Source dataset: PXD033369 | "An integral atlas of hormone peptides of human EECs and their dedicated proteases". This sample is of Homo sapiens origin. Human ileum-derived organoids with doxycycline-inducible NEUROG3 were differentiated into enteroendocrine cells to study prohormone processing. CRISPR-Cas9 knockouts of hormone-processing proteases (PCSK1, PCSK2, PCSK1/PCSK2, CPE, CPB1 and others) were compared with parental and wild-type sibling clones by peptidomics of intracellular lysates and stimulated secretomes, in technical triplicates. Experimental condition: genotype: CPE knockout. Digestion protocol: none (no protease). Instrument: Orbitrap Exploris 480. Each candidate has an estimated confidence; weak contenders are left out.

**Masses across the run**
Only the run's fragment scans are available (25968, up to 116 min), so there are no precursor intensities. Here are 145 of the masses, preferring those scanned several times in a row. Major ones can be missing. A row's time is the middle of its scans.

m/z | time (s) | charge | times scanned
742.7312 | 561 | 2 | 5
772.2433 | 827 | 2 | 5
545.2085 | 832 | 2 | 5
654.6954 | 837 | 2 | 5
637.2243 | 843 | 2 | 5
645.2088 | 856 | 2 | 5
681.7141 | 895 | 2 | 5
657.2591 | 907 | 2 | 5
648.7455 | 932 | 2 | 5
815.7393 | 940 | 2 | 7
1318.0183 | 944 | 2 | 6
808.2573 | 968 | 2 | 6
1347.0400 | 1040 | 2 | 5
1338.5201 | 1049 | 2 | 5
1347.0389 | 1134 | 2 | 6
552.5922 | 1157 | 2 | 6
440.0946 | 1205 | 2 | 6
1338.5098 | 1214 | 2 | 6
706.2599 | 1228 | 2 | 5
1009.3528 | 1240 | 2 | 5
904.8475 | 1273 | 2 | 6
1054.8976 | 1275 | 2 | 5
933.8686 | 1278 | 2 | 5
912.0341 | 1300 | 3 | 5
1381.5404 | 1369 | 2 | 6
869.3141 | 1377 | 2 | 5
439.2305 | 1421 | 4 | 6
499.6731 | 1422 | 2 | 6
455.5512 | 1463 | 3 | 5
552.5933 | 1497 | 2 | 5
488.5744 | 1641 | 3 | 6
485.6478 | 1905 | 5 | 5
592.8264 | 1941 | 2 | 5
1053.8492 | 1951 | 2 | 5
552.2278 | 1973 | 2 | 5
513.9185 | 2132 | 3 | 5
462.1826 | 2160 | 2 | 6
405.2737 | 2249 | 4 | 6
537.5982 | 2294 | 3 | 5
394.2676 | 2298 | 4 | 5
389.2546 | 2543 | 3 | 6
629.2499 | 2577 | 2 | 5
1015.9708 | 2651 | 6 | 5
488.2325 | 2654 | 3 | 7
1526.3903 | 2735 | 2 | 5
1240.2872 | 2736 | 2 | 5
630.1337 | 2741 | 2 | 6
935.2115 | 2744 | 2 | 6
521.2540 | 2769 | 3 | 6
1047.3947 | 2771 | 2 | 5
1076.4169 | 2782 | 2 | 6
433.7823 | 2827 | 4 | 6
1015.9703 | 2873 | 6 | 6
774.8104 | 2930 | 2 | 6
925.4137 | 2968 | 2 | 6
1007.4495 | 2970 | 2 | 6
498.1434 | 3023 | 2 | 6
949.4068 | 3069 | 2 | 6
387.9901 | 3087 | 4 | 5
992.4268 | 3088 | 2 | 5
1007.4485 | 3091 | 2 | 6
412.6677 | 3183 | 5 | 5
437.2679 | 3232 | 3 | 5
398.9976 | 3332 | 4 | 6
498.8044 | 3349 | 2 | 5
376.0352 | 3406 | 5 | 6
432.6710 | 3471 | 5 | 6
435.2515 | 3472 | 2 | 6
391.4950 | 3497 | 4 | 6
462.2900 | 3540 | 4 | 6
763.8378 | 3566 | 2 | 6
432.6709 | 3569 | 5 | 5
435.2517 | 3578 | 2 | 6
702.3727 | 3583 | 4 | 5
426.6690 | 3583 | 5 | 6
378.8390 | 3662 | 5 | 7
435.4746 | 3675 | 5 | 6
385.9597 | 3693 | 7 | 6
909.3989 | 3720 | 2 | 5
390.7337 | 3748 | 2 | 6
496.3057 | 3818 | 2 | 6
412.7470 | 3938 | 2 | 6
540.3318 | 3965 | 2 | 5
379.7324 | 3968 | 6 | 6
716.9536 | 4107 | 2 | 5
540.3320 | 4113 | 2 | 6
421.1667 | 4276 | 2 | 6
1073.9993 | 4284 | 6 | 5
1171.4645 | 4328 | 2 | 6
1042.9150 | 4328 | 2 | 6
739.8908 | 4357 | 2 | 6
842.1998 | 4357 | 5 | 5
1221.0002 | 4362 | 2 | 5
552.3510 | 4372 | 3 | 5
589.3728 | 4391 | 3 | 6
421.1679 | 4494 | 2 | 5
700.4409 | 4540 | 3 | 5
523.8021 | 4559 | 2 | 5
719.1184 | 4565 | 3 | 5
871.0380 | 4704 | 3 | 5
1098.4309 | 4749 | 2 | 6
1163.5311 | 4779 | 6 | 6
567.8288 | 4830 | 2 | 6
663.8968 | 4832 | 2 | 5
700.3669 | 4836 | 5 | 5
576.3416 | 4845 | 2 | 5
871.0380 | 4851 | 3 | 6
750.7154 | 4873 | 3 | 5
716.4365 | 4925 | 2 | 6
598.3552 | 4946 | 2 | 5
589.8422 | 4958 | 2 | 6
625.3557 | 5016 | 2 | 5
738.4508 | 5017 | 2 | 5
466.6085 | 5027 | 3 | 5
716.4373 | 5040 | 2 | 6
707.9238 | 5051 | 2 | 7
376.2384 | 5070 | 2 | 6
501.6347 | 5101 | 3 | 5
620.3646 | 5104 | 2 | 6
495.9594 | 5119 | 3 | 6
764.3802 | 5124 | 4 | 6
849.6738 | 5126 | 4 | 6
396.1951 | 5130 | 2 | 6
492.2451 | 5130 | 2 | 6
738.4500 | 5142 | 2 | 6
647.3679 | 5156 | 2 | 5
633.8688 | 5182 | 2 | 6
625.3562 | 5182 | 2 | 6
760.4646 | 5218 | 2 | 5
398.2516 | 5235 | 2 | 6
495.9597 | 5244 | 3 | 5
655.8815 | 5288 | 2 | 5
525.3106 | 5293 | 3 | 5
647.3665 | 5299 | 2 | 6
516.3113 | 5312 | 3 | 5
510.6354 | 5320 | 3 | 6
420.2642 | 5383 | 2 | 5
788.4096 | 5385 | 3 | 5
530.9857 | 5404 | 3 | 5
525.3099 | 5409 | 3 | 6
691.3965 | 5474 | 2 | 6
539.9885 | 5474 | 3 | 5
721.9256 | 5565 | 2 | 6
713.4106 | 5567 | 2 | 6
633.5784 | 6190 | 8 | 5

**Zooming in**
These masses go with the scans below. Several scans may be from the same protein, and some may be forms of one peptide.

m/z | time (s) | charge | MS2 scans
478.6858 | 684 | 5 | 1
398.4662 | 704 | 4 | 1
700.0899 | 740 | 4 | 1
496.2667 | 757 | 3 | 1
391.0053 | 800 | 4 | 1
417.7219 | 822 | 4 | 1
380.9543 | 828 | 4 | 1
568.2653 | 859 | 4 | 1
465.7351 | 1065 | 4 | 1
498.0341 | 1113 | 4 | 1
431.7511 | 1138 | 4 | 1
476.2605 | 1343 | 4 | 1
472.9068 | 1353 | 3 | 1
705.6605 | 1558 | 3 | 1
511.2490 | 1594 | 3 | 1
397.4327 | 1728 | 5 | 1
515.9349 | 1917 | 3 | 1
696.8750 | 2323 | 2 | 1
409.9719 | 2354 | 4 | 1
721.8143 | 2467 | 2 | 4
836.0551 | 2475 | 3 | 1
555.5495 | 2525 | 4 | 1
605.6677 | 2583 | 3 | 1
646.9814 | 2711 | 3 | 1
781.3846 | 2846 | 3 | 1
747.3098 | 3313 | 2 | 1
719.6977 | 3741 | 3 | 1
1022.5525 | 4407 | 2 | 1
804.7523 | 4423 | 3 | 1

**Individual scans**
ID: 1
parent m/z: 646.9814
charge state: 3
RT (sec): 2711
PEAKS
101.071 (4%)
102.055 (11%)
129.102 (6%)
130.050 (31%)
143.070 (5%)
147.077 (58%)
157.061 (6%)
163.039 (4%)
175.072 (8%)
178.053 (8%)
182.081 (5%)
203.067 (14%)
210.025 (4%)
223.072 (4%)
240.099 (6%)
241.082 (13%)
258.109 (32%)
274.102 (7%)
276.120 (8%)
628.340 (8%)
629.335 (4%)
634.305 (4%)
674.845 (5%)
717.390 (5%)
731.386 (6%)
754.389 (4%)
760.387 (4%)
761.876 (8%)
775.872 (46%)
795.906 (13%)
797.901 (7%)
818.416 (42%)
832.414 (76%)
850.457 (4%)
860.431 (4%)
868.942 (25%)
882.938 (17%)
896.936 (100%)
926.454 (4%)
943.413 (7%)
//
Shortlist:
  SDAASPREEPRAPWIEQ (confident)
Peak annotations:
- Imm-Q, 101.071
- Imm-E, 102.055
- y1-NH3, 130.050
- y1, 147.077
- a2, 175.072
- b2, 203.067
- y2-H2O, 258.109
- b3, 274.102
- y2, 276.120
- b12++, 634.305
- y12++, 754.389
- b14++, 775.872
- y13++, 797.901
- b15++, 832.414
- y15-NH3++, 860.431
- y15++, 868.942
- b16++, 896.936
- y16++, 926.454
- b9, 943.413

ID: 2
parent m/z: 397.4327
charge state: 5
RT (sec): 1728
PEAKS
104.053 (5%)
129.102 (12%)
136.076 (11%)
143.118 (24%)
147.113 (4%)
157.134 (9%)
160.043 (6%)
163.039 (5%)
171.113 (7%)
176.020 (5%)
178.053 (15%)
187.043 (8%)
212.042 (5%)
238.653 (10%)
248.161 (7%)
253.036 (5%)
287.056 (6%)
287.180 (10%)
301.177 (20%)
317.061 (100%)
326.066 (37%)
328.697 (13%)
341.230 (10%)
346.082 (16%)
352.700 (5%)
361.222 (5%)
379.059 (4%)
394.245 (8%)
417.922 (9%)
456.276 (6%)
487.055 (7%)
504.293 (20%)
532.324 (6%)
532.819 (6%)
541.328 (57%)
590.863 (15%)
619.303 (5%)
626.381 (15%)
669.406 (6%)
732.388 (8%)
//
Shortlist:
  ALRYPMAVGLNKGHKVTK (confident)
Peak annotations:
- Imm-M, 104.053
- y1-H2O, 129.102
- Imm-Y, 136.076
- internal AV-CO, 143.118
- y1, 147.113
- a2, 157.134
- internal AV, 171.113
- y2, 248.161
- b5++, 301.177
- b3, 341.230
- y10+++, 361.222
- y11+++, 394.245
- y12+++, 417.922
- y8++, 456.276
- b4, 504.293
- y10-H2O++, 532.324
- y10-NH3++, 532.819
- y10++, 541.328
- y11++, 590.863
- y12++, 626.381
- y6, 669.406
- b6, 732.388

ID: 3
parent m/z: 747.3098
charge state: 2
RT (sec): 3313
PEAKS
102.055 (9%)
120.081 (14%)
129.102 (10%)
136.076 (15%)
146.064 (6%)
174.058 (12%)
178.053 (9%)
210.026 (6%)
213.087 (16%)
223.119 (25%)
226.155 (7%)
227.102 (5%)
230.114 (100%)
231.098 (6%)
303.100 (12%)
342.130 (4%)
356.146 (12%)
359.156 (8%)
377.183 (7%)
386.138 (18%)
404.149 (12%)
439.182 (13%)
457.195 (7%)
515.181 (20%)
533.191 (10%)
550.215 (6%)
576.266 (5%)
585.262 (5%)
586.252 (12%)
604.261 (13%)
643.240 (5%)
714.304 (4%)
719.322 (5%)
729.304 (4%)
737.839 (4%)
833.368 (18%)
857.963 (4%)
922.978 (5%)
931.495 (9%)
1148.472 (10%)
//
Shortlist:
  (+42.01)-METEQPEETFPN (confident)
Peak annotations:
- Imm-E, 102.055
- Imm-F, 120.081
- a1, 146.064
- b1, 174.058
- y2-NH3, 213.087
- internal PE, 227.102
- y2, 230.114
- internal ET, 231.098
- b2, 303.100
- internal PEE, 356.146
- internal TEQ, 359.156
- y3, 377.183
- b3-H2O, 386.138
- b3, 404.149
- internal PEET, 457.195
- b4-H2O, 515.181
- b4, 533.191
- internal PEETF, 604.261
- b5-H2O, 643.240
- y7, 833.368

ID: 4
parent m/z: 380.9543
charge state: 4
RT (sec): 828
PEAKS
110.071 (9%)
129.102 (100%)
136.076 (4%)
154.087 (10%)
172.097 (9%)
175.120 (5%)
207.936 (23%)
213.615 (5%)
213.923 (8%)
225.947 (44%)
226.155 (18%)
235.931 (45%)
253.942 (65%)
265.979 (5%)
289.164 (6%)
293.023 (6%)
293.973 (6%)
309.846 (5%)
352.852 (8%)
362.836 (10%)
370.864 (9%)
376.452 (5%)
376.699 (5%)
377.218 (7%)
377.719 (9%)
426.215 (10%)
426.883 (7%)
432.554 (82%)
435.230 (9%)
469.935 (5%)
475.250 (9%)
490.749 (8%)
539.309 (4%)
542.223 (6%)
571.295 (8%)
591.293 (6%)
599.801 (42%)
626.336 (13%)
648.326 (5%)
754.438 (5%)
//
Shortlist:
  PKPGGSQDKSLHNR (confident)
Peak annotations:
- Imm-H, 110.071
- y1, 175.120
- y3++, 213.615
- b2, 226.155
- y2, 289.164
- parent-H2O++++, 376.452
- parent-NH3++++, 376.699
- y6++, 377.719
- y3, 426.215
- y12+++, 432.554
- y7++, 435.230
- y13+++, 475.250
- y8-NH3++, 490.749
- y4, 539.309
- internal PGGSQD, 542.223
- y10++, 571.295
- y11-NH3++, 591.293
- y11++, 599.801
- y5, 626.336
- y12++, 648.326
- y6, 754.438

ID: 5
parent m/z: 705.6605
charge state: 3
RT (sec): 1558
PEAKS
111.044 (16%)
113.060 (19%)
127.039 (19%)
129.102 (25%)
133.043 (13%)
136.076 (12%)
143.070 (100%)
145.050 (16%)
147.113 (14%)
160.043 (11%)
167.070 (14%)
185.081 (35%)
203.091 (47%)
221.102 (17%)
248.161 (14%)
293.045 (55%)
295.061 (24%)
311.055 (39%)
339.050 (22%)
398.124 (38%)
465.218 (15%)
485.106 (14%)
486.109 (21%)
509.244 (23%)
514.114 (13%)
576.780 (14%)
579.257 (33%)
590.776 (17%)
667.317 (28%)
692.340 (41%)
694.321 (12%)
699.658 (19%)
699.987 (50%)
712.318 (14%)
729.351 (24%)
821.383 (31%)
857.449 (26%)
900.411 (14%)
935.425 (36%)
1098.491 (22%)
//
Shortlist:
  DSLGREAKC(+57.02)YNELNGC(+57.02)TK (confident)
Peak annotations:
- y1-H2O, 129.102
- Imm-C(cam), 133.043
- Imm-Y, 136.076
- y1, 147.113
- y2, 248.161
- y4, 465.218
- b9++, 509.244
- y5, 579.257
- b10++, 590.776
- y17+++, 667.317
- y6, 692.340
- parent-H2O+++, 699.658
- parent-NH3+++, 699.987
- b12++, 712.318
- b7, 729.351
- y7, 821.383
- b8, 857.449
- y15++, 900.411
- y8, 935.425
- y9, 1098.491

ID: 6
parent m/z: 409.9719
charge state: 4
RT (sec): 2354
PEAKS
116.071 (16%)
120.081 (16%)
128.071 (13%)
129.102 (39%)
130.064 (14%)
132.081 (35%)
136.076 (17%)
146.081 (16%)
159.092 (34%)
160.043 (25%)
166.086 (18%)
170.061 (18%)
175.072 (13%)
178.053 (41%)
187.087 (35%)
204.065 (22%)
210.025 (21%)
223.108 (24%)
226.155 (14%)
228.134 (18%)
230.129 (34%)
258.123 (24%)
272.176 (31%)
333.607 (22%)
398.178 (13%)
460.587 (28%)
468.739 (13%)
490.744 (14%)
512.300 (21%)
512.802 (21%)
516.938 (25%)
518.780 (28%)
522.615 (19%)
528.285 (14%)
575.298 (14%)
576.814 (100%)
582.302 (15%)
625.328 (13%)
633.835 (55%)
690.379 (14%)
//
Shortlist:
  AWINPKEGC(+57.02)KVHVV (fairly confident)
Peak annotations:
- Imm-W, 159.092
- a2, 230.129
- b2, 258.123
- y12+++, 460.587
- y13+++, 522.615
- y9++, 528.285
- y10++, 576.814
- b5, 582.302
- y11-NH3++, 625.328
- y11++, 633.835
- y12++, 690.379

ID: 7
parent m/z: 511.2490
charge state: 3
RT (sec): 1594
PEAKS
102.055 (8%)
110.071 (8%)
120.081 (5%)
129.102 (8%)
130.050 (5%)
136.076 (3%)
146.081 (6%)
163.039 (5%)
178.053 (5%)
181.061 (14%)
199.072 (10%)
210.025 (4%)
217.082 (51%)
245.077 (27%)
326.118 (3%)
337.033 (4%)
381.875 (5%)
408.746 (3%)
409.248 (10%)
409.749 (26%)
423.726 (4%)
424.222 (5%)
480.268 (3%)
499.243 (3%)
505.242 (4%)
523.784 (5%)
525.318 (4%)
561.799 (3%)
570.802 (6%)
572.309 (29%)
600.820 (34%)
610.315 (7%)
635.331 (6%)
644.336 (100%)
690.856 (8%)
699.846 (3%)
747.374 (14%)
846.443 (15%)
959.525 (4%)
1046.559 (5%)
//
Shortlist:
  DESGPSIVHRKC(+57.02)F (confident)
Peak annotations:
- Imm-E, 102.055
- Imm-H, 110.071
- Imm-F, 120.081
- a2, 217.082
- b2, 245.077
- y2, 326.118
- y6++, 423.726
- y7++, 480.268
- parent-H2O+++, 505.242
- y8++, 523.784
- y9++, 572.309
- y10++, 600.820
- y4, 610.315
- y11-H2O++, 635.331
- y11++, 644.336
- y12-H2O++, 699.846
- y5, 747.374
- y6, 846.443
- y7, 959.525
- y8, 1046.559

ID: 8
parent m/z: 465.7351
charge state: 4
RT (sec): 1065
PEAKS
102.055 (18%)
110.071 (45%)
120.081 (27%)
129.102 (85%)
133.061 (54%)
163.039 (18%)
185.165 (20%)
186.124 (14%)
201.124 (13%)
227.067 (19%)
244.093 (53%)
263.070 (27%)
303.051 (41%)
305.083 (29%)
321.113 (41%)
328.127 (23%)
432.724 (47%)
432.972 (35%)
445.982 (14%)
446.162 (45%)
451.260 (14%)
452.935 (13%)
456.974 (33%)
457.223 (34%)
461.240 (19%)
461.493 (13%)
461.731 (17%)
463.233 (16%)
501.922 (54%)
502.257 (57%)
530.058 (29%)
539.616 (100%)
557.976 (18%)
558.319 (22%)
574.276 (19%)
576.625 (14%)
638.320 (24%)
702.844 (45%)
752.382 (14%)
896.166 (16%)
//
Shortlist:
  DQIVEKGRPAPGFHHGD (fairly confident)
Peak annotations:
- Imm-E, 102.055
- Imm-H, 110.071
- Imm-F, 120.081
- b2-NH3, 227.067
- b2, 244.093
- y3, 328.127
- y14+++, 501.922
- y14+++ M+1, 502.257
- y15+++, 539.616
- y11++, 574.276
- y12++, 638.320
- y13++, 702.844
- y14++, 752.382

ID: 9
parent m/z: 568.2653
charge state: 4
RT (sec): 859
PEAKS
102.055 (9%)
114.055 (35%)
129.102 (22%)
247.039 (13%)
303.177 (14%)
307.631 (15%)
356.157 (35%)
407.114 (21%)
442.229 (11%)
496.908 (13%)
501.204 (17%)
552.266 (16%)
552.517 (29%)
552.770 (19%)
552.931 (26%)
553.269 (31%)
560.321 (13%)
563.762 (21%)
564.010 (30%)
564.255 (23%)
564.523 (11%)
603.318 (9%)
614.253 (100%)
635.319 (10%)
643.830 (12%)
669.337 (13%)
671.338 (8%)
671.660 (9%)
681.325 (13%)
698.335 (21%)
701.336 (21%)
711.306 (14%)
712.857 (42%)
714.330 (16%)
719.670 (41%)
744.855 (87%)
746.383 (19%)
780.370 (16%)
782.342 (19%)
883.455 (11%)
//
Shortlist:
  (+42.01)-ADNRDPASDQM(+15.99)KHWKEQR (confident)
Peak annotations:
- Imm-E, 102.055
- b1, 114.055
- y2, 303.177
- b5++, 307.631
- b6++, 356.157
- y6++, 442.229
- y11+++, 496.908
- internal DNRD, 501.204
- parent-CH4SO++++, 552.266
- parent-CH4SO++++ M+1, 552.517
- parent-CH4SO++++ M+2, 552.770
- y13+++, 552.931
- y13+++ M+1, 553.269
- y4, 560.321
- parent-H2O++++, 563.762
- parent-NH3++++, 564.010
- b5, 614.253
- y9-NH3++, 635.319
- y9++, 643.830
- y10-CH4SO++, 669.337
- y16+++, 681.325
- y10++, 701.336
- b6, 711.306
- y11-CH4SO++, 712.857
- y17+++, 719.670
- y11++, 744.855
- y12++, 780.370
- b7, 782.342
- y6, 883.455

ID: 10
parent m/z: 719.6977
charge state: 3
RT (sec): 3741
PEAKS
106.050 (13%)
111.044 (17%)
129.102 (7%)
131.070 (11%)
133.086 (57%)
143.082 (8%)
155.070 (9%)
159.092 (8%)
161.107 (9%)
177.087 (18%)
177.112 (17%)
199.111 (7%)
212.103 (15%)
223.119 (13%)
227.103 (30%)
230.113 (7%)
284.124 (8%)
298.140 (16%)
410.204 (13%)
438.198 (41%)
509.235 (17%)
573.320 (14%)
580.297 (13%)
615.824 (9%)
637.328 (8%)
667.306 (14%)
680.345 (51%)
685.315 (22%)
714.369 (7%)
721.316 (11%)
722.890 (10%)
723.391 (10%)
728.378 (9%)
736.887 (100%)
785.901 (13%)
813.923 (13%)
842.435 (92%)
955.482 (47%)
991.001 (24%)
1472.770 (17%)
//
Shortlist:
  KRQFVNEWAAEIPGGPEAAS (fairly confident)
Peak annotations:
- y1, 106.050
- internal AA, 143.082
- Imm-W, 159.092
- y2, 177.087
- internal PGG, 212.103
- internal PE, 227.103
- y3-H2O, 230.113
- internal GPE, 284.124
- internal PEA, 298.140
- internal PGGPE, 438.198
- internal PGGPEA, 509.235
- b10++, 615.824
- y8-H2O, 667.306
- b11++, 680.345
- y8, 685.315
- b12-NH3++, 728.378
- b12++, 736.887
- b14++, 813.923
- b15++, 842.435
- b17++, 955.482
- b18++, 991.001
- b12, 1472.770

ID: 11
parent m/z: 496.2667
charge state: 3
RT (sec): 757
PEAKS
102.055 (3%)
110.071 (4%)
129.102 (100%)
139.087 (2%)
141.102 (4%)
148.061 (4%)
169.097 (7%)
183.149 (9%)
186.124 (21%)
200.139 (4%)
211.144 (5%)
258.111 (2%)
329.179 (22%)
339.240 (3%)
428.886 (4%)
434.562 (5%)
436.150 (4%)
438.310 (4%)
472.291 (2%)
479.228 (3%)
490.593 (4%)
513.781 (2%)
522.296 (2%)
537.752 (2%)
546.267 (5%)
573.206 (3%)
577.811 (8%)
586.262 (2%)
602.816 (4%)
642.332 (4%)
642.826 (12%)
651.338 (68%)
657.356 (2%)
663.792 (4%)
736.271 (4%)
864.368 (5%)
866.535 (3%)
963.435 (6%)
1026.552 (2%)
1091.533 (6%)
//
Shortlist:
  GKPLKVKYHC(+57.02)QE (confident)
Peak annotations:
- Imm-E, 102.055
- Imm-H, 110.071
- y1, 148.061
- b2-NH3, 169.097
- internal PL-CO, 183.149
- b2, 186.124
- internal PL, 211.144
- y2-H2O, 258.111
- internal KPL, 339.240
- y10+++, 434.562
- y3, 436.150
- internal PLKV, 438.310
- parent-NH3+++, 490.593
- y8-NH3++, 537.752
- y8++, 546.267
- y4, 573.206
- y9++, 602.816
- y10-H2O++, 642.332
- y10-NH3++, 642.826
- y10++, 651.338
- y5, 736.271
- y6, 864.368
- y7, 963.435
- y8, 1091.533

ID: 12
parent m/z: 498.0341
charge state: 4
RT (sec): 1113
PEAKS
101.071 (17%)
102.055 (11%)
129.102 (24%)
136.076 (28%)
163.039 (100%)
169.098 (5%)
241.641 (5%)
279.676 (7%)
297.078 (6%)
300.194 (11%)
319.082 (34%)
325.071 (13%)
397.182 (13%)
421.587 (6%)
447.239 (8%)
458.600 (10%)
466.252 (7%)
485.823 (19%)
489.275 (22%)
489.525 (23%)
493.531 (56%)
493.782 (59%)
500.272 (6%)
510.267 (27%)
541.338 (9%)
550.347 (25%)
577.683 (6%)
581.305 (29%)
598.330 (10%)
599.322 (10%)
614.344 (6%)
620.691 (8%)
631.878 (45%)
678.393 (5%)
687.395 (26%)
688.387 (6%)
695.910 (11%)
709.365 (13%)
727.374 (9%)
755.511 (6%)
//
Shortlist:
  EERLAQYESKKAKKPAL (confident)
Peak annotations:
- Imm-Q, 101.071
- a1, 102.055
- Imm-Y, 136.076
- internal PA, 169.098
- y3, 300.194
- b3-H2O, 397.182
- y11+++, 421.587
- y9++, 485.823
- parent-H2O++++, 493.531
- parent-NH3++++, 493.782
- b4-H2O, 510.267
- y10-H2O++, 541.338
- y10++, 550.347
- y15+++, 577.683
- b5-H2O, 581.305
- b5, 599.322
- y16+++, 620.691
- y11++, 631.878
- y12-NH3++, 687.395
- y12++, 695.910
- b6-H2O, 709.365
- b6, 727.374
- y7, 755.511

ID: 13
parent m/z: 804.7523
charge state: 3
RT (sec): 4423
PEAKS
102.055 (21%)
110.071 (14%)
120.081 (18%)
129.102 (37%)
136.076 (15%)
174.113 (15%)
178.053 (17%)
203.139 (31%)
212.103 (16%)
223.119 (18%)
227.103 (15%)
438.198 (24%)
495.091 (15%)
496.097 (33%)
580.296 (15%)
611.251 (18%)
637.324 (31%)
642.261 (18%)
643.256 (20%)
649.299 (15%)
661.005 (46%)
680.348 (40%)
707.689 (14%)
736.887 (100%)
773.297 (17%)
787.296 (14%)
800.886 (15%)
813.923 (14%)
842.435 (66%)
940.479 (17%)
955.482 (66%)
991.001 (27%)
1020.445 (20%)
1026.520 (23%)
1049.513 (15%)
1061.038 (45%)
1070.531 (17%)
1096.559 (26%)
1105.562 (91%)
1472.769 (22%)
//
Relative to scan 10, this peptide measures about 255.16 Da heavier. Shared peaks include that scan's b11++, b12, b12++, b14++, b15++, b17++ and b18++. Shifted by that mass: scan 10's y8 to 940.479 (y11 here).
Shortlist:
  KRQFVNEWAAEIPGGPEAASAIA (fairly confident)
Peak annotations:
- Imm-E, 102.055
- Imm-F, 120.081
- y2, 203.139
- internal PGG, 212.103
- internal PE, 227.103
- internal PGGPE, 438.198
- b11++, 680.348
- b12++, 736.887
- b14++, 813.923
- b15++, 842.435
- y11, 940.479
- b17++, 955.482
- b18++, 991.001
- b19++, 1026.520
- b20-H2O++, 1061.038
- b21-H2O++, 1096.559
- b21++, 1105.562
- b12, 1472.769

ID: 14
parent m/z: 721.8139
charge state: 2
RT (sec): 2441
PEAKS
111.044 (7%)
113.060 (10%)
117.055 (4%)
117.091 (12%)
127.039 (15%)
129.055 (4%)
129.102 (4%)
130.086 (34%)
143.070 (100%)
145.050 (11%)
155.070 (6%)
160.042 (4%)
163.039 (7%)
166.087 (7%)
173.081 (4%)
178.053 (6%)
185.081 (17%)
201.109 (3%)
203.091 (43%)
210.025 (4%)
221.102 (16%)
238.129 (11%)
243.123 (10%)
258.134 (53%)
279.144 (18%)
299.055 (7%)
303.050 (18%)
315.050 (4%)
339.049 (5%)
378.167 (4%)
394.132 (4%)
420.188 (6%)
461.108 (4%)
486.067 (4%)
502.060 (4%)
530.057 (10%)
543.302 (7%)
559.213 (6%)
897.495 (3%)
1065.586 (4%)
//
Shortlist: no reliable match

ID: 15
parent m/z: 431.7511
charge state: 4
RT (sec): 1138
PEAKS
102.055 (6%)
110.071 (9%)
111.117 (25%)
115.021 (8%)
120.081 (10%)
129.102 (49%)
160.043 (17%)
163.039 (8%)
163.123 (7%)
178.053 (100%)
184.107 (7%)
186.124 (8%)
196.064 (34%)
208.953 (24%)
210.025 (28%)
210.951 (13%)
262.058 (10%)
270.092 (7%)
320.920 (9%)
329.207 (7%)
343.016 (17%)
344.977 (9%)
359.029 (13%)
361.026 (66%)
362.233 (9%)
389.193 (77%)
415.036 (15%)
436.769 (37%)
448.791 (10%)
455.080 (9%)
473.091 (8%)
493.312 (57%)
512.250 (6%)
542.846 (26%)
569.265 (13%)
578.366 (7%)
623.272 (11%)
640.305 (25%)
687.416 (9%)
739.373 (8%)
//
Shortlist:
  (-17.03)-QSKNAGAVIGKGGKNIKA (fairly confident)
Peak annotations:
- y10+++, 329.207
- y11+++, 362.233
- y9++, 436.769
- y10++, 493.312
- b5, 512.250
- y11++, 542.846
- b6, 569.265
- y12++, 578.366
- b7, 640.305
- y7, 687.416
- b8, 739.373

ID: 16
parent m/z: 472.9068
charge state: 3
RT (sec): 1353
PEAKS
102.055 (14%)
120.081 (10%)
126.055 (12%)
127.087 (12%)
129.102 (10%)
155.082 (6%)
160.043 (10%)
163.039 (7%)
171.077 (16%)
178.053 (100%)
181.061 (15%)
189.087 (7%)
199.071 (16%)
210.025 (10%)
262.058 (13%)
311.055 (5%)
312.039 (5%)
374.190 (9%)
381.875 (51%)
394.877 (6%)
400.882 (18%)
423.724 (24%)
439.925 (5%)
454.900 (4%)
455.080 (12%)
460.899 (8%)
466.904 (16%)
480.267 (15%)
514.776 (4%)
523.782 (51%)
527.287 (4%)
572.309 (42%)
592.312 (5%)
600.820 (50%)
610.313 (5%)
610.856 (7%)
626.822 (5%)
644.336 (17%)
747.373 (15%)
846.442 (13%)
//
Against scan 7, the neutral mass is about 115.03 Da lighter. Shared peaks include that scan's y5, y6, y6++, y7++, y8++, y9++, y10++ and y11++.
Shortlist:
  ESGPSIVHRKC(+57.02)F (confident)
Peak annotations:
- a1, 102.055
- Imm-F, 120.081
- internal GP-CO, 127.087
- internal GP, 155.082
- a2, 189.087
- b2-H2O, 199.071
- y5++, 374.190
- y9+++, 381.875
- y10+++, 400.882
- y6++, 423.724
- parent-H2O+++, 466.904
- y7++, 480.267
- y8-H2O++, 514.776
- y8++, 523.782
- y9++, 572.309
- y10-NH3++, 592.312
- y10++, 600.820
- y4, 610.313
- y11++, 644.336
- y5, 747.373
- y6, 846.442

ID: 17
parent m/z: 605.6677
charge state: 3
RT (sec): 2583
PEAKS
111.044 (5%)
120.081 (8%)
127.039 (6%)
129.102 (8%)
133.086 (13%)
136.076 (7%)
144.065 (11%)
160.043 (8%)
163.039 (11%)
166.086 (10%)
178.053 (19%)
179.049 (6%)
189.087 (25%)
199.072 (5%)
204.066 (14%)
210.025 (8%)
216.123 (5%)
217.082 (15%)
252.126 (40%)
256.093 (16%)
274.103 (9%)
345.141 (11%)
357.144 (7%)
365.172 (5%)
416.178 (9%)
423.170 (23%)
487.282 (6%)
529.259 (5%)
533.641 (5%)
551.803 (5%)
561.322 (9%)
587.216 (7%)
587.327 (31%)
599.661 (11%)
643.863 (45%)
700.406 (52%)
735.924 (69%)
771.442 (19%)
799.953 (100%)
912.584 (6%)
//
Shortlist:
  DTGAALLAESRAEKNRL (fairly confident)
Peak annotations:
- a2, 189.087
- b2-H2O, 199.072
- b2, 217.082
- b3-H2O, 256.093
- b3, 274.103
- b4, 345.141
- b5, 416.178
- y8++, 487.282
- b6, 529.259
- y15+++, 533.641
- y9++, 551.803
- parent-H2O+++, 599.661
- y11++, 643.863
- y12++, 700.406
- y13++, 735.924
- y14++, 771.442
- y15++, 799.953

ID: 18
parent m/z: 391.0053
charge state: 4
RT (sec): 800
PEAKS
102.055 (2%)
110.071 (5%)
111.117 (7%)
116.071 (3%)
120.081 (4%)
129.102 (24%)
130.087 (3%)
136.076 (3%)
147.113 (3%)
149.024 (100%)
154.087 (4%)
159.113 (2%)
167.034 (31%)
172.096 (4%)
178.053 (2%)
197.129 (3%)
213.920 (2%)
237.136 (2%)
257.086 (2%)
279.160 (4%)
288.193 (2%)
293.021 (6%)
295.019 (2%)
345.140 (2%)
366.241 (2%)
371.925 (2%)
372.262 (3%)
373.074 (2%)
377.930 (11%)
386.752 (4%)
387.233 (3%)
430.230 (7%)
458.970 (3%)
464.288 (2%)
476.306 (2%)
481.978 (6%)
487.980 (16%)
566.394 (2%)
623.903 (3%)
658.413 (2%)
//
Shortlist:
  VSKDKRALKFIKK (fairly confident)
Peak annotations:
- Imm-F, 120.081
- y1-H2O, 129.102
- y1-NH3, 130.087
- y1, 147.113
- a2, 159.113
- y9+++, 377.930
- parent-NH3++++, 386.752
- b4, 430.230
- y11+++, 458.970
- y12+++, 487.980
- y9++, 566.394
- y10++, 623.903

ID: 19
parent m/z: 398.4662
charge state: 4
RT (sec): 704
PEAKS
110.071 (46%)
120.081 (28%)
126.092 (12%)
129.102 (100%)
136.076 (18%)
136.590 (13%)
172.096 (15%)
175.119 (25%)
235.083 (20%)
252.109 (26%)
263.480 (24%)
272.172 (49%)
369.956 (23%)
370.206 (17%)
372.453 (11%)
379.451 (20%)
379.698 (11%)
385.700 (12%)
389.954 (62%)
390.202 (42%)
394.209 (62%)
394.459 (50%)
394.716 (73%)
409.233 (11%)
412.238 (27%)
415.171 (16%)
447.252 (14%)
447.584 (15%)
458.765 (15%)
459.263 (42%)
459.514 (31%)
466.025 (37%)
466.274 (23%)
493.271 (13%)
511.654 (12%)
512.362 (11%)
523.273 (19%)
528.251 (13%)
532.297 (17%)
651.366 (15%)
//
Shortlist:
  NHYLFKHKNHPR (confident)
Peak annotations:
- Imm-H, 110.071
- Imm-F, 120.081
- Imm-Y, 136.076
- y2++, 136.590
- y1, 175.119
- b2-NH3, 235.083
- b2, 252.109
- y6+++, 263.480
- y2, 272.172
- y11++++, 369.956
- y11++++ M+1, 370.206
- parent-NH3++++, 394.209
- parent-NH3++++ M+1, 394.459
- y6++, 394.716
- y3, 409.233
- b3, 415.171
- y10+++, 447.252
- y10+++ M+1, 447.584
- y7++, 458.765
- y4, 523.273
- b4, 528.251
- y8++, 532.297
- y5, 651.366

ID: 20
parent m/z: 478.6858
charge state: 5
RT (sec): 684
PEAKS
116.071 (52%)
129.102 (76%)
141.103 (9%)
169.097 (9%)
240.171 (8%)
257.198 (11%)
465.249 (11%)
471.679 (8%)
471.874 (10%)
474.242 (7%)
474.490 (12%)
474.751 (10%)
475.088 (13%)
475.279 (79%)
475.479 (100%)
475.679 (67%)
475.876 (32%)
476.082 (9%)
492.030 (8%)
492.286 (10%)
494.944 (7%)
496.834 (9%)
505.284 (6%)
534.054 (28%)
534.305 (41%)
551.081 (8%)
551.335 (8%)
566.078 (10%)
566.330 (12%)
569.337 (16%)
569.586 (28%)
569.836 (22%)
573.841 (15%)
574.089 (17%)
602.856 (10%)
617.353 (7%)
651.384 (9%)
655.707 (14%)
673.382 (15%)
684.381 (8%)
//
Shortlist:
  KKPAPEKKPAEKKPTTEEKKP (fairly confident)
Peak annotations:
- y1, 116.071
- b2++, 129.102
- b2-NH3, 240.171
- b2, 257.198
- y8++, 465.249
- parent-NH3^5, 475.279
- parent-NH3^5 M+1, 475.479
- parent-NH3^5 M+2, 475.679
- parent-NH3^5 M+3, 475.876
- y13+++, 494.944
- b11++, 602.856
- b6, 651.384
- y17+++, 655.707
- b18+++, 673.382
- y12-H2O++, 684.381

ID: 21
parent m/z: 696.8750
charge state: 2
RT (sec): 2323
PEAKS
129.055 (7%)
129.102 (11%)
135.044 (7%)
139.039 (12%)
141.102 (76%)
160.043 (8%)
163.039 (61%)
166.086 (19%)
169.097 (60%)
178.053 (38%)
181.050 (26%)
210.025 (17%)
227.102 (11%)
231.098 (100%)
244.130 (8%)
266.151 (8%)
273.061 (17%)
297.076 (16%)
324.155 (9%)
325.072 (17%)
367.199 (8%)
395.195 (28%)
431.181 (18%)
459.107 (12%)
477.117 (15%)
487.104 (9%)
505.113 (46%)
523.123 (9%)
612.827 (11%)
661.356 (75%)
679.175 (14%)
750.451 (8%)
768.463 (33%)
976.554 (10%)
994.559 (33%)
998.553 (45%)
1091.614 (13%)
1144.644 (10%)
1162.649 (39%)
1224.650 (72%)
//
Shortlist:
  APPEPATLKGTVPD (fairly confident)
Peak annotations:
- a2, 141.102
- b2, 169.097
- internal PE, 227.102
- y2, 231.098
- b3, 266.151
- internal PPE, 324.155
- a4, 367.199
- b4, 395.195
- y12++, 612.827
- y13++, 661.356
- y10, 998.553
- b12-H2O, 1144.644
- b12, 1162.649
- y12, 1224.650

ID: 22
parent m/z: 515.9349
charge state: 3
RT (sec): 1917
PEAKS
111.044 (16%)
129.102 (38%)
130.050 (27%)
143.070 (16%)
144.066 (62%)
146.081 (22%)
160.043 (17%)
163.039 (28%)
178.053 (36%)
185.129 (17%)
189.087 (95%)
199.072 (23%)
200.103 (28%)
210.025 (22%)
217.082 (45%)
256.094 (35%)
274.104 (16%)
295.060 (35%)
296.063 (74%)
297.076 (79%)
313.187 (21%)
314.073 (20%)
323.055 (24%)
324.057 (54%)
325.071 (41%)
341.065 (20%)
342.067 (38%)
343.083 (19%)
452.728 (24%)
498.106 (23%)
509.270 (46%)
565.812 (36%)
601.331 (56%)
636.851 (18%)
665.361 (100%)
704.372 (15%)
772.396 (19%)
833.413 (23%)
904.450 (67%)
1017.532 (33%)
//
Compared with scan 17, the neutral mass is about 269.20 Da lighter. The peaks in common include scan 17's b2 and b3. Shifted by that mass, divided by the ion's charge: that scan's y11++ to 509.270 (y9++ here), y12++ to 565.812 (y10++ here), y13++ to 601.331 (y11++ here), y14++ to 636.851 (y12++ here), y15++ to 665.361 (y13++ here).
Shortlist:
  DTGAALLAESRAEKN (confident)
Peak annotations:
- internal AL, 185.129
- a2, 189.087
- b2-H2O, 199.072
- internal GAA, 200.103
- b2, 217.082
- b3-H2O, 256.094
- b3, 274.104
- internal GAAL, 313.187
- y8++, 452.728
- y9++, 509.270
- y10++, 565.812
- y11++, 601.331
- y12++, 636.851
- y13++, 665.361
- y6, 704.372
- y7, 833.413
- y8, 904.450
- y9, 1017.532

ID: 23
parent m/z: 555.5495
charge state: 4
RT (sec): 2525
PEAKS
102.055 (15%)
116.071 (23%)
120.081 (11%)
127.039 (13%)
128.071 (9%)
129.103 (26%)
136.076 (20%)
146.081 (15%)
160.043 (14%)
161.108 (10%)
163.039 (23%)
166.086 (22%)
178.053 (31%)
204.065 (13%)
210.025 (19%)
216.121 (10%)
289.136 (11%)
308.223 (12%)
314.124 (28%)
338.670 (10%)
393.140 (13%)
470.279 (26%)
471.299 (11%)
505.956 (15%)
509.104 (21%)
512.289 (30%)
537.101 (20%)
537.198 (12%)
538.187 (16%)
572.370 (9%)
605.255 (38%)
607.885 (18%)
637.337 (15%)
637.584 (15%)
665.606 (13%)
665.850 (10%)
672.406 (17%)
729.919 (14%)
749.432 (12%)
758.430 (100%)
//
Shortlist:
  (-17.03)-QKDSYVGDEAQSKRGILTLK (fairly confident)
Peak annotations:
- Imm-E, 102.055
- y1-H2O, 129.103
- Imm-Y, 136.076
- y14+++, 505.956
- y10++, 572.370
- b5, 605.255
- y11++, 607.885
- y12++, 672.406
- y13++, 729.919
- y14-H2O++, 749.432
- y14++, 758.430

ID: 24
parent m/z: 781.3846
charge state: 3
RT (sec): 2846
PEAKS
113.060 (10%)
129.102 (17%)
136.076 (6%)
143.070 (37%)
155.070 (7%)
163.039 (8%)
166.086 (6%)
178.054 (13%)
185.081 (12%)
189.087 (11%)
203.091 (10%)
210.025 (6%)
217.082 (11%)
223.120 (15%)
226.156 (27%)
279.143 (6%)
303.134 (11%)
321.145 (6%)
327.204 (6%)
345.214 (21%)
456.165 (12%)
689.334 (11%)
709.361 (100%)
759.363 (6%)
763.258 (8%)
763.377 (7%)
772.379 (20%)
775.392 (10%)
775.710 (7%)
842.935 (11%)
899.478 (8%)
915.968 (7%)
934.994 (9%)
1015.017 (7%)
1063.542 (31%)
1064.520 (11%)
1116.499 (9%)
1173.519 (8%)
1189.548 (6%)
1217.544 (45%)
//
Shortlist:
  SEPC(+57.02)ALC(+57.02)SLHSIGKIGGAQNRS (fairly confident)
Peak annotations:
- a2, 189.087
- b2, 217.082
- y5-H2O++, 279.143
- y7, 689.334
- y20+++, 709.361
- parent-H2O+++, 775.392
- parent-NH3+++, 775.710
- y16++, 842.935
- y17++, 899.478
- y18++, 934.994
- y19++, 1015.017
- y20++, 1063.542

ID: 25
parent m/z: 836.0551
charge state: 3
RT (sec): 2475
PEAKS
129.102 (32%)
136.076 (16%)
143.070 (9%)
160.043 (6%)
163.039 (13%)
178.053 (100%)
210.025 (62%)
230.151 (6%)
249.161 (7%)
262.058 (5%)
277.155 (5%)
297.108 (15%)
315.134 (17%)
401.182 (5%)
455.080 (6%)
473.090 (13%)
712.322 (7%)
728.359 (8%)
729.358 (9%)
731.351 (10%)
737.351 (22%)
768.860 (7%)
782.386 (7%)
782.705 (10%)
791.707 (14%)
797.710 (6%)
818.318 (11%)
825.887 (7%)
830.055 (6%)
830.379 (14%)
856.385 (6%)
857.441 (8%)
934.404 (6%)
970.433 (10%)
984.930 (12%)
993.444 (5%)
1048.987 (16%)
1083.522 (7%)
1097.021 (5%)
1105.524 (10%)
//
Against scan 5, the neutral mass is about 391.18 Da heavier. Shared peaks include that scan's b7, b8 and b12++. Moved by the same mass, divided by the ion's charge: that scan's y4 to 856.385 (y7 here), y5 to 970.433 (y8 here), y6 to 1083.522 (y9 here), y17+++ to 797.710 (y20+++ here).
Shortlist:
  DSLGREAKC(+57.02)YNELNGC(+57.02)TKIYD (fairly confident)
Peak annotations:
- Imm-Y, 136.076
- y2, 297.108
- b12++, 712.322
- b7, 729.358
- b13++, 768.860
- y20+++, 797.710
- b14++, 825.887
- parent-H2O+++, 830.055
- parent-NH3+++, 830.379
- y7, 856.385
- b8, 857.441
- b16++, 934.404
- y8, 970.433
- b17++, 984.930
- b18++, 1048.987
- y9, 1083.522
- b19-NH3++, 1097.021
- b19++, 1105.524

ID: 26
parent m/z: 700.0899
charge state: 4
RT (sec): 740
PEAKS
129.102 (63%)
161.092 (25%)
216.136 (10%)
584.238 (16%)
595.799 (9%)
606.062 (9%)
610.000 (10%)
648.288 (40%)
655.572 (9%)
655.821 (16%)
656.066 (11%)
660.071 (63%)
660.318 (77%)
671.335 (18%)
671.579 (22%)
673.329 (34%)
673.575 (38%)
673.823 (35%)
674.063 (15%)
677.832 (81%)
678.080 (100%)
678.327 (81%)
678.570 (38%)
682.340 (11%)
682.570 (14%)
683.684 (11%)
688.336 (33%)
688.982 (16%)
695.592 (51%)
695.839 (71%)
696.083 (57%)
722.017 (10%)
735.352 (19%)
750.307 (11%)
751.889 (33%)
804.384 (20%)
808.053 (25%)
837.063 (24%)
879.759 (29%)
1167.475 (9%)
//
Shortlist:
  DFDRSEC(+57.02)KEKPSKPTEKTEESKAA (fairly confident)
Peak annotations:
- y2, 161.092
- b9++, 584.238
- y11++, 595.799
- b10++, 648.288
- y23++++, 671.335
- y23++++ M+1, 671.579
- b17+++, 688.336
- parent-H2O++++, 695.592
- parent-NH3++++, 695.839
- parent-NH3++++ M+1, 696.083
- b18+++, 722.017
- y7, 735.352
- b6, 750.307
- y14++, 751.889
- b13++, 804.384
- b20+++, 808.053
- b21+++, 837.063
- b22+++, 879.759
- b9, 1167.475

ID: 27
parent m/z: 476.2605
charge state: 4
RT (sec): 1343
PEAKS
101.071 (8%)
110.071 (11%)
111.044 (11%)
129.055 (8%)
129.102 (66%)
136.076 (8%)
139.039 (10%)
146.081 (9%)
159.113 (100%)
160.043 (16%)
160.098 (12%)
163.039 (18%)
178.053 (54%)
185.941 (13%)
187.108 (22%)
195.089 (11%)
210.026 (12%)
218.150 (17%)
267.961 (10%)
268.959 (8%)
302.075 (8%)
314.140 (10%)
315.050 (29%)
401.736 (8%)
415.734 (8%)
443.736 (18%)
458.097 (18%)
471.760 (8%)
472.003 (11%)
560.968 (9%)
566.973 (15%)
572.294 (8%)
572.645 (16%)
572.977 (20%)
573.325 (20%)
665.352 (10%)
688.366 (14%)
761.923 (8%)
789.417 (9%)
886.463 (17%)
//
Shortlist:
  SVGHHLGKSIPTDNQIKA (fairly confident)
Peak annotations:
- Imm-Q, 101.071
- Imm-H, 110.071
- a2, 159.113
- b2, 187.108
- y2, 218.150
- y8++, 443.736
- parent-H2O++++, 471.760
- parent-NH3++++, 472.003
- y16+++, 572.645
- y16+++ M+1, 572.977
- b13++, 665.352
- y6, 688.366
- y7, 789.417
- y8, 886.463

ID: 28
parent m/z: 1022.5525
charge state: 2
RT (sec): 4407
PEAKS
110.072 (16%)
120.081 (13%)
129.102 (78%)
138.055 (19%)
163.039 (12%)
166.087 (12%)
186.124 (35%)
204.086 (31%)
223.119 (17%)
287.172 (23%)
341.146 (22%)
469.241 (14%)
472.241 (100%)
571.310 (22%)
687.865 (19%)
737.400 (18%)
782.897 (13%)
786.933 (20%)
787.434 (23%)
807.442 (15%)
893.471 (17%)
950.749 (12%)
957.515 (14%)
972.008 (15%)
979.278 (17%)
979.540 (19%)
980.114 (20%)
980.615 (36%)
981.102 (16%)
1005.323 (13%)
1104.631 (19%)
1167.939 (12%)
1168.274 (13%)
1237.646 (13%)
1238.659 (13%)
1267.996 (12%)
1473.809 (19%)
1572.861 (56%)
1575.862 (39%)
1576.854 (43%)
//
Shortlist:
  (-17.03)-QATGKPPQYIAVHVVPDQL (fairly confident)
Peak annotations:
- Imm-H, 110.072
- internal TGK, 287.172
- b4, 341.146
- b5, 469.241
- y4, 472.241
- y5, 571.310
- b13++, 687.865
- b14++, 737.400
- b15++, 786.933
- b15++ M+1, 787.434
- y7, 807.442
- b15, 1572.861
- y14, 1575.862
- y14 M+1, 1576.854

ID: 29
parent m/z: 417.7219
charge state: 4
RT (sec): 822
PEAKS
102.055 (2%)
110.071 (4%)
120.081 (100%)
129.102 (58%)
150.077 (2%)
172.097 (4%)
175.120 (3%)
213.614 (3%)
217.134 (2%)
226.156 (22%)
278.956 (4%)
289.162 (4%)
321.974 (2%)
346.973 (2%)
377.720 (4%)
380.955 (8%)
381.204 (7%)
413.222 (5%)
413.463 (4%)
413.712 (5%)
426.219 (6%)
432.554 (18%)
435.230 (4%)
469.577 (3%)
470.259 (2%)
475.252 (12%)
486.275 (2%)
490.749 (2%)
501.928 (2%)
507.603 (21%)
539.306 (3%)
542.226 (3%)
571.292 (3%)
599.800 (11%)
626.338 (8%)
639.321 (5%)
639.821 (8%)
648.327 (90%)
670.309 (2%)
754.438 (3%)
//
Against scan 4, the neutral mass is about 147.07 Da heavier. Recurring here: that scan's y6, y6++, y7++, y10++, y11++, y12++, y12+++ and y13+++.
Shortlist:
  FPKPGGSQDKSLHNR (confident)
Peak annotations:
- Imm-H, 110.071
- Imm-F, 120.081
- y1, 175.120
- y3++, 213.614
- a2, 217.134
- internal PK, 226.156
- y2, 289.162
- y6++, 377.720
- y14++++, 380.955
- y14++++ M+1, 381.204
- parent-H2O++++, 413.222
- parent-NH3++++, 413.463
- parent-NH3++++ M+1, 413.712
- y3, 426.219
- y12+++, 432.554
- y7++, 435.230
- y13+++, 475.252
- y8-NH3++, 490.749
- y14+++, 507.603
- y4, 539.306
- y10++, 571.292
- y11++, 599.800
- y5, 626.338
- y12-H2O++, 639.321
- y12-H2O++ M+1, 639.821
- y12++, 648.327
- y6, 754.438

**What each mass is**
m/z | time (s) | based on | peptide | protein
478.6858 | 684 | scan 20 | KKPAPEKKPAEKKPTTEEKKP | RPL4
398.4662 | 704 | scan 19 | NHYLFKHKNHPR | PCSK1
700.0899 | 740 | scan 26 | DFDRSEC(+57.02)KEKPSKPTEKTEESKAA | CAST
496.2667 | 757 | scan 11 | GKPLKVKYHC(+57.02)QE | RARRES1
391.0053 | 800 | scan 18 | VSKDKRALKFIKK | RPL36
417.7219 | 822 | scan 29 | FPKPGGSQDKSLHNR | SCG3
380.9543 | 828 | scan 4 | PKPGGSQDKSLHNR | SCG3
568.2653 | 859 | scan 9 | (+42.01)-ADNRDPASDQM(+15.99)KHWKEQR | CAT of Bos taurus, a contaminant
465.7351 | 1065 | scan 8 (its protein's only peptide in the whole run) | DQIVEKGRPAPGFHHGD | FUBP1 (rests on one peptide)
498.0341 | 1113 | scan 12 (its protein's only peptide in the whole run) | EERLAQYESKKAKKPAL | EEF1B2 (rests on one peptide)
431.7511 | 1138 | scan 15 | (-17.03)-QSKNAGAVIGKGGKNIKA | HNRNPK
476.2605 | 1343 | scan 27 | SVGHHLGKSIPTDNQIKA | NQO1
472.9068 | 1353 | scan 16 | ESGPSIVHRKC(+57.02)F | ACTG1 (or a close relative)
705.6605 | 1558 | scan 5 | DSLGREAKC(+57.02)YNELNGC(+57.02)TK | SPINK1
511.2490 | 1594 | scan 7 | DESGPSIVHRKC(+57.02)F | ACTG1 (or a close relative)
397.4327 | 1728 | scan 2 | ALRYPMAVGLNKGHKVTK | RPL36
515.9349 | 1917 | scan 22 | DTGAALLAESRAEKN | QSOX1
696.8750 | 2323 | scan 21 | APPEPATLKGTVPD | CAST
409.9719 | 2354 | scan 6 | AWINPKEGC(+57.02)KVHVV | RARRES1
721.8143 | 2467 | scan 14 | unknown | -
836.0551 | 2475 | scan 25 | DSLGREAKC(+57.02)YNELNGC(+57.02)TKIYD | SPINK1
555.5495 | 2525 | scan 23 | (-17.03)-QKDSYVGDEAQSKRGILTLK | ACTG1 (or a close relative)
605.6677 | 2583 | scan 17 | DTGAALLAESRAEKNRL | QSOX1
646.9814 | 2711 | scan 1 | SDAASPREEPRAPWIEQ | HLA-B
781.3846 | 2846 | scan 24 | SEPC(+57.02)ALC(+57.02)SLHSIGKIGGAQNRS | MIF
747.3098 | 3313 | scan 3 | (+42.01)-METEQPEETFPN | HNRNPK
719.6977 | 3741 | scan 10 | KRQFVNEWAAEIPGGPEAAS | PCSK1
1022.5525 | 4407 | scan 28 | (-17.03)-QATGKPPQYIAVHVVPDQL | MIF
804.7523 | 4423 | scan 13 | KRQFVNEWAAEIPGGPEAASAIA | PCSK1

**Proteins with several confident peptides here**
- Scans 2 and 18: 2 peptides of Large ribosomal subunit protein eL36 (RPL36, Q9Y3U8). These scans cover residues 2-19 and 63-75 of its 105 residues.
- Scans 3 and 15: 2 peptides of Heterogeneous nuclear ribonucleoprotein K (HNRNPK, P61978). These scans cover residues 1-12 and 50-67 of its 463 residues.
- Scans 4 and 29: 2 peptides of Secretogranin-3 (SCG3, Q8WXD2). These scans cover residues 20-34 of its 468 residues.
- Scans 5 and 25: 2 peptides of Serine protease inhibitor Kazal-type 1 (SPINK1, P00995). These scans cover residues 24-44 of its 79 residues.
- Scans 6 and 11: 2 peptides of Retinoic acid receptor responder protein 1 (RARRES1, P49788). These scans cover residues 91-104 and 259-270 of its 294 residues.
- Scans 7, 16 and 23: 3 peptides of Actin, cytoplasmic 2 (ACTG1, P63261). These scans cover residues 49-68 and 363-375 of its 375 residues. Each could also come from a close relative.
- Scans 10, 13 and 19: 3 peptides of Neuroendocrine convertase 1 (PCSK1, P29120). These scans cover residues 28-50 and 66-77 of its 753 residues.
- Scans 17 and 22: 2 peptides of Sulfhydryl oxidase 1 (QSOX1, O00391). These scans cover residues 646-662 of its 747 residues.
- Scans 21 and 26: 2 peptides of Calpastatin (CAST, P20810). These scans cover residues 375-398 and 418-431 of its 708 residues.
- Scans 24 and 28: 2 peptides of Macrophage migration inhibitory factor (MIF, P14174). These scans cover residues 29-47 and 54-75 of its 115 residues.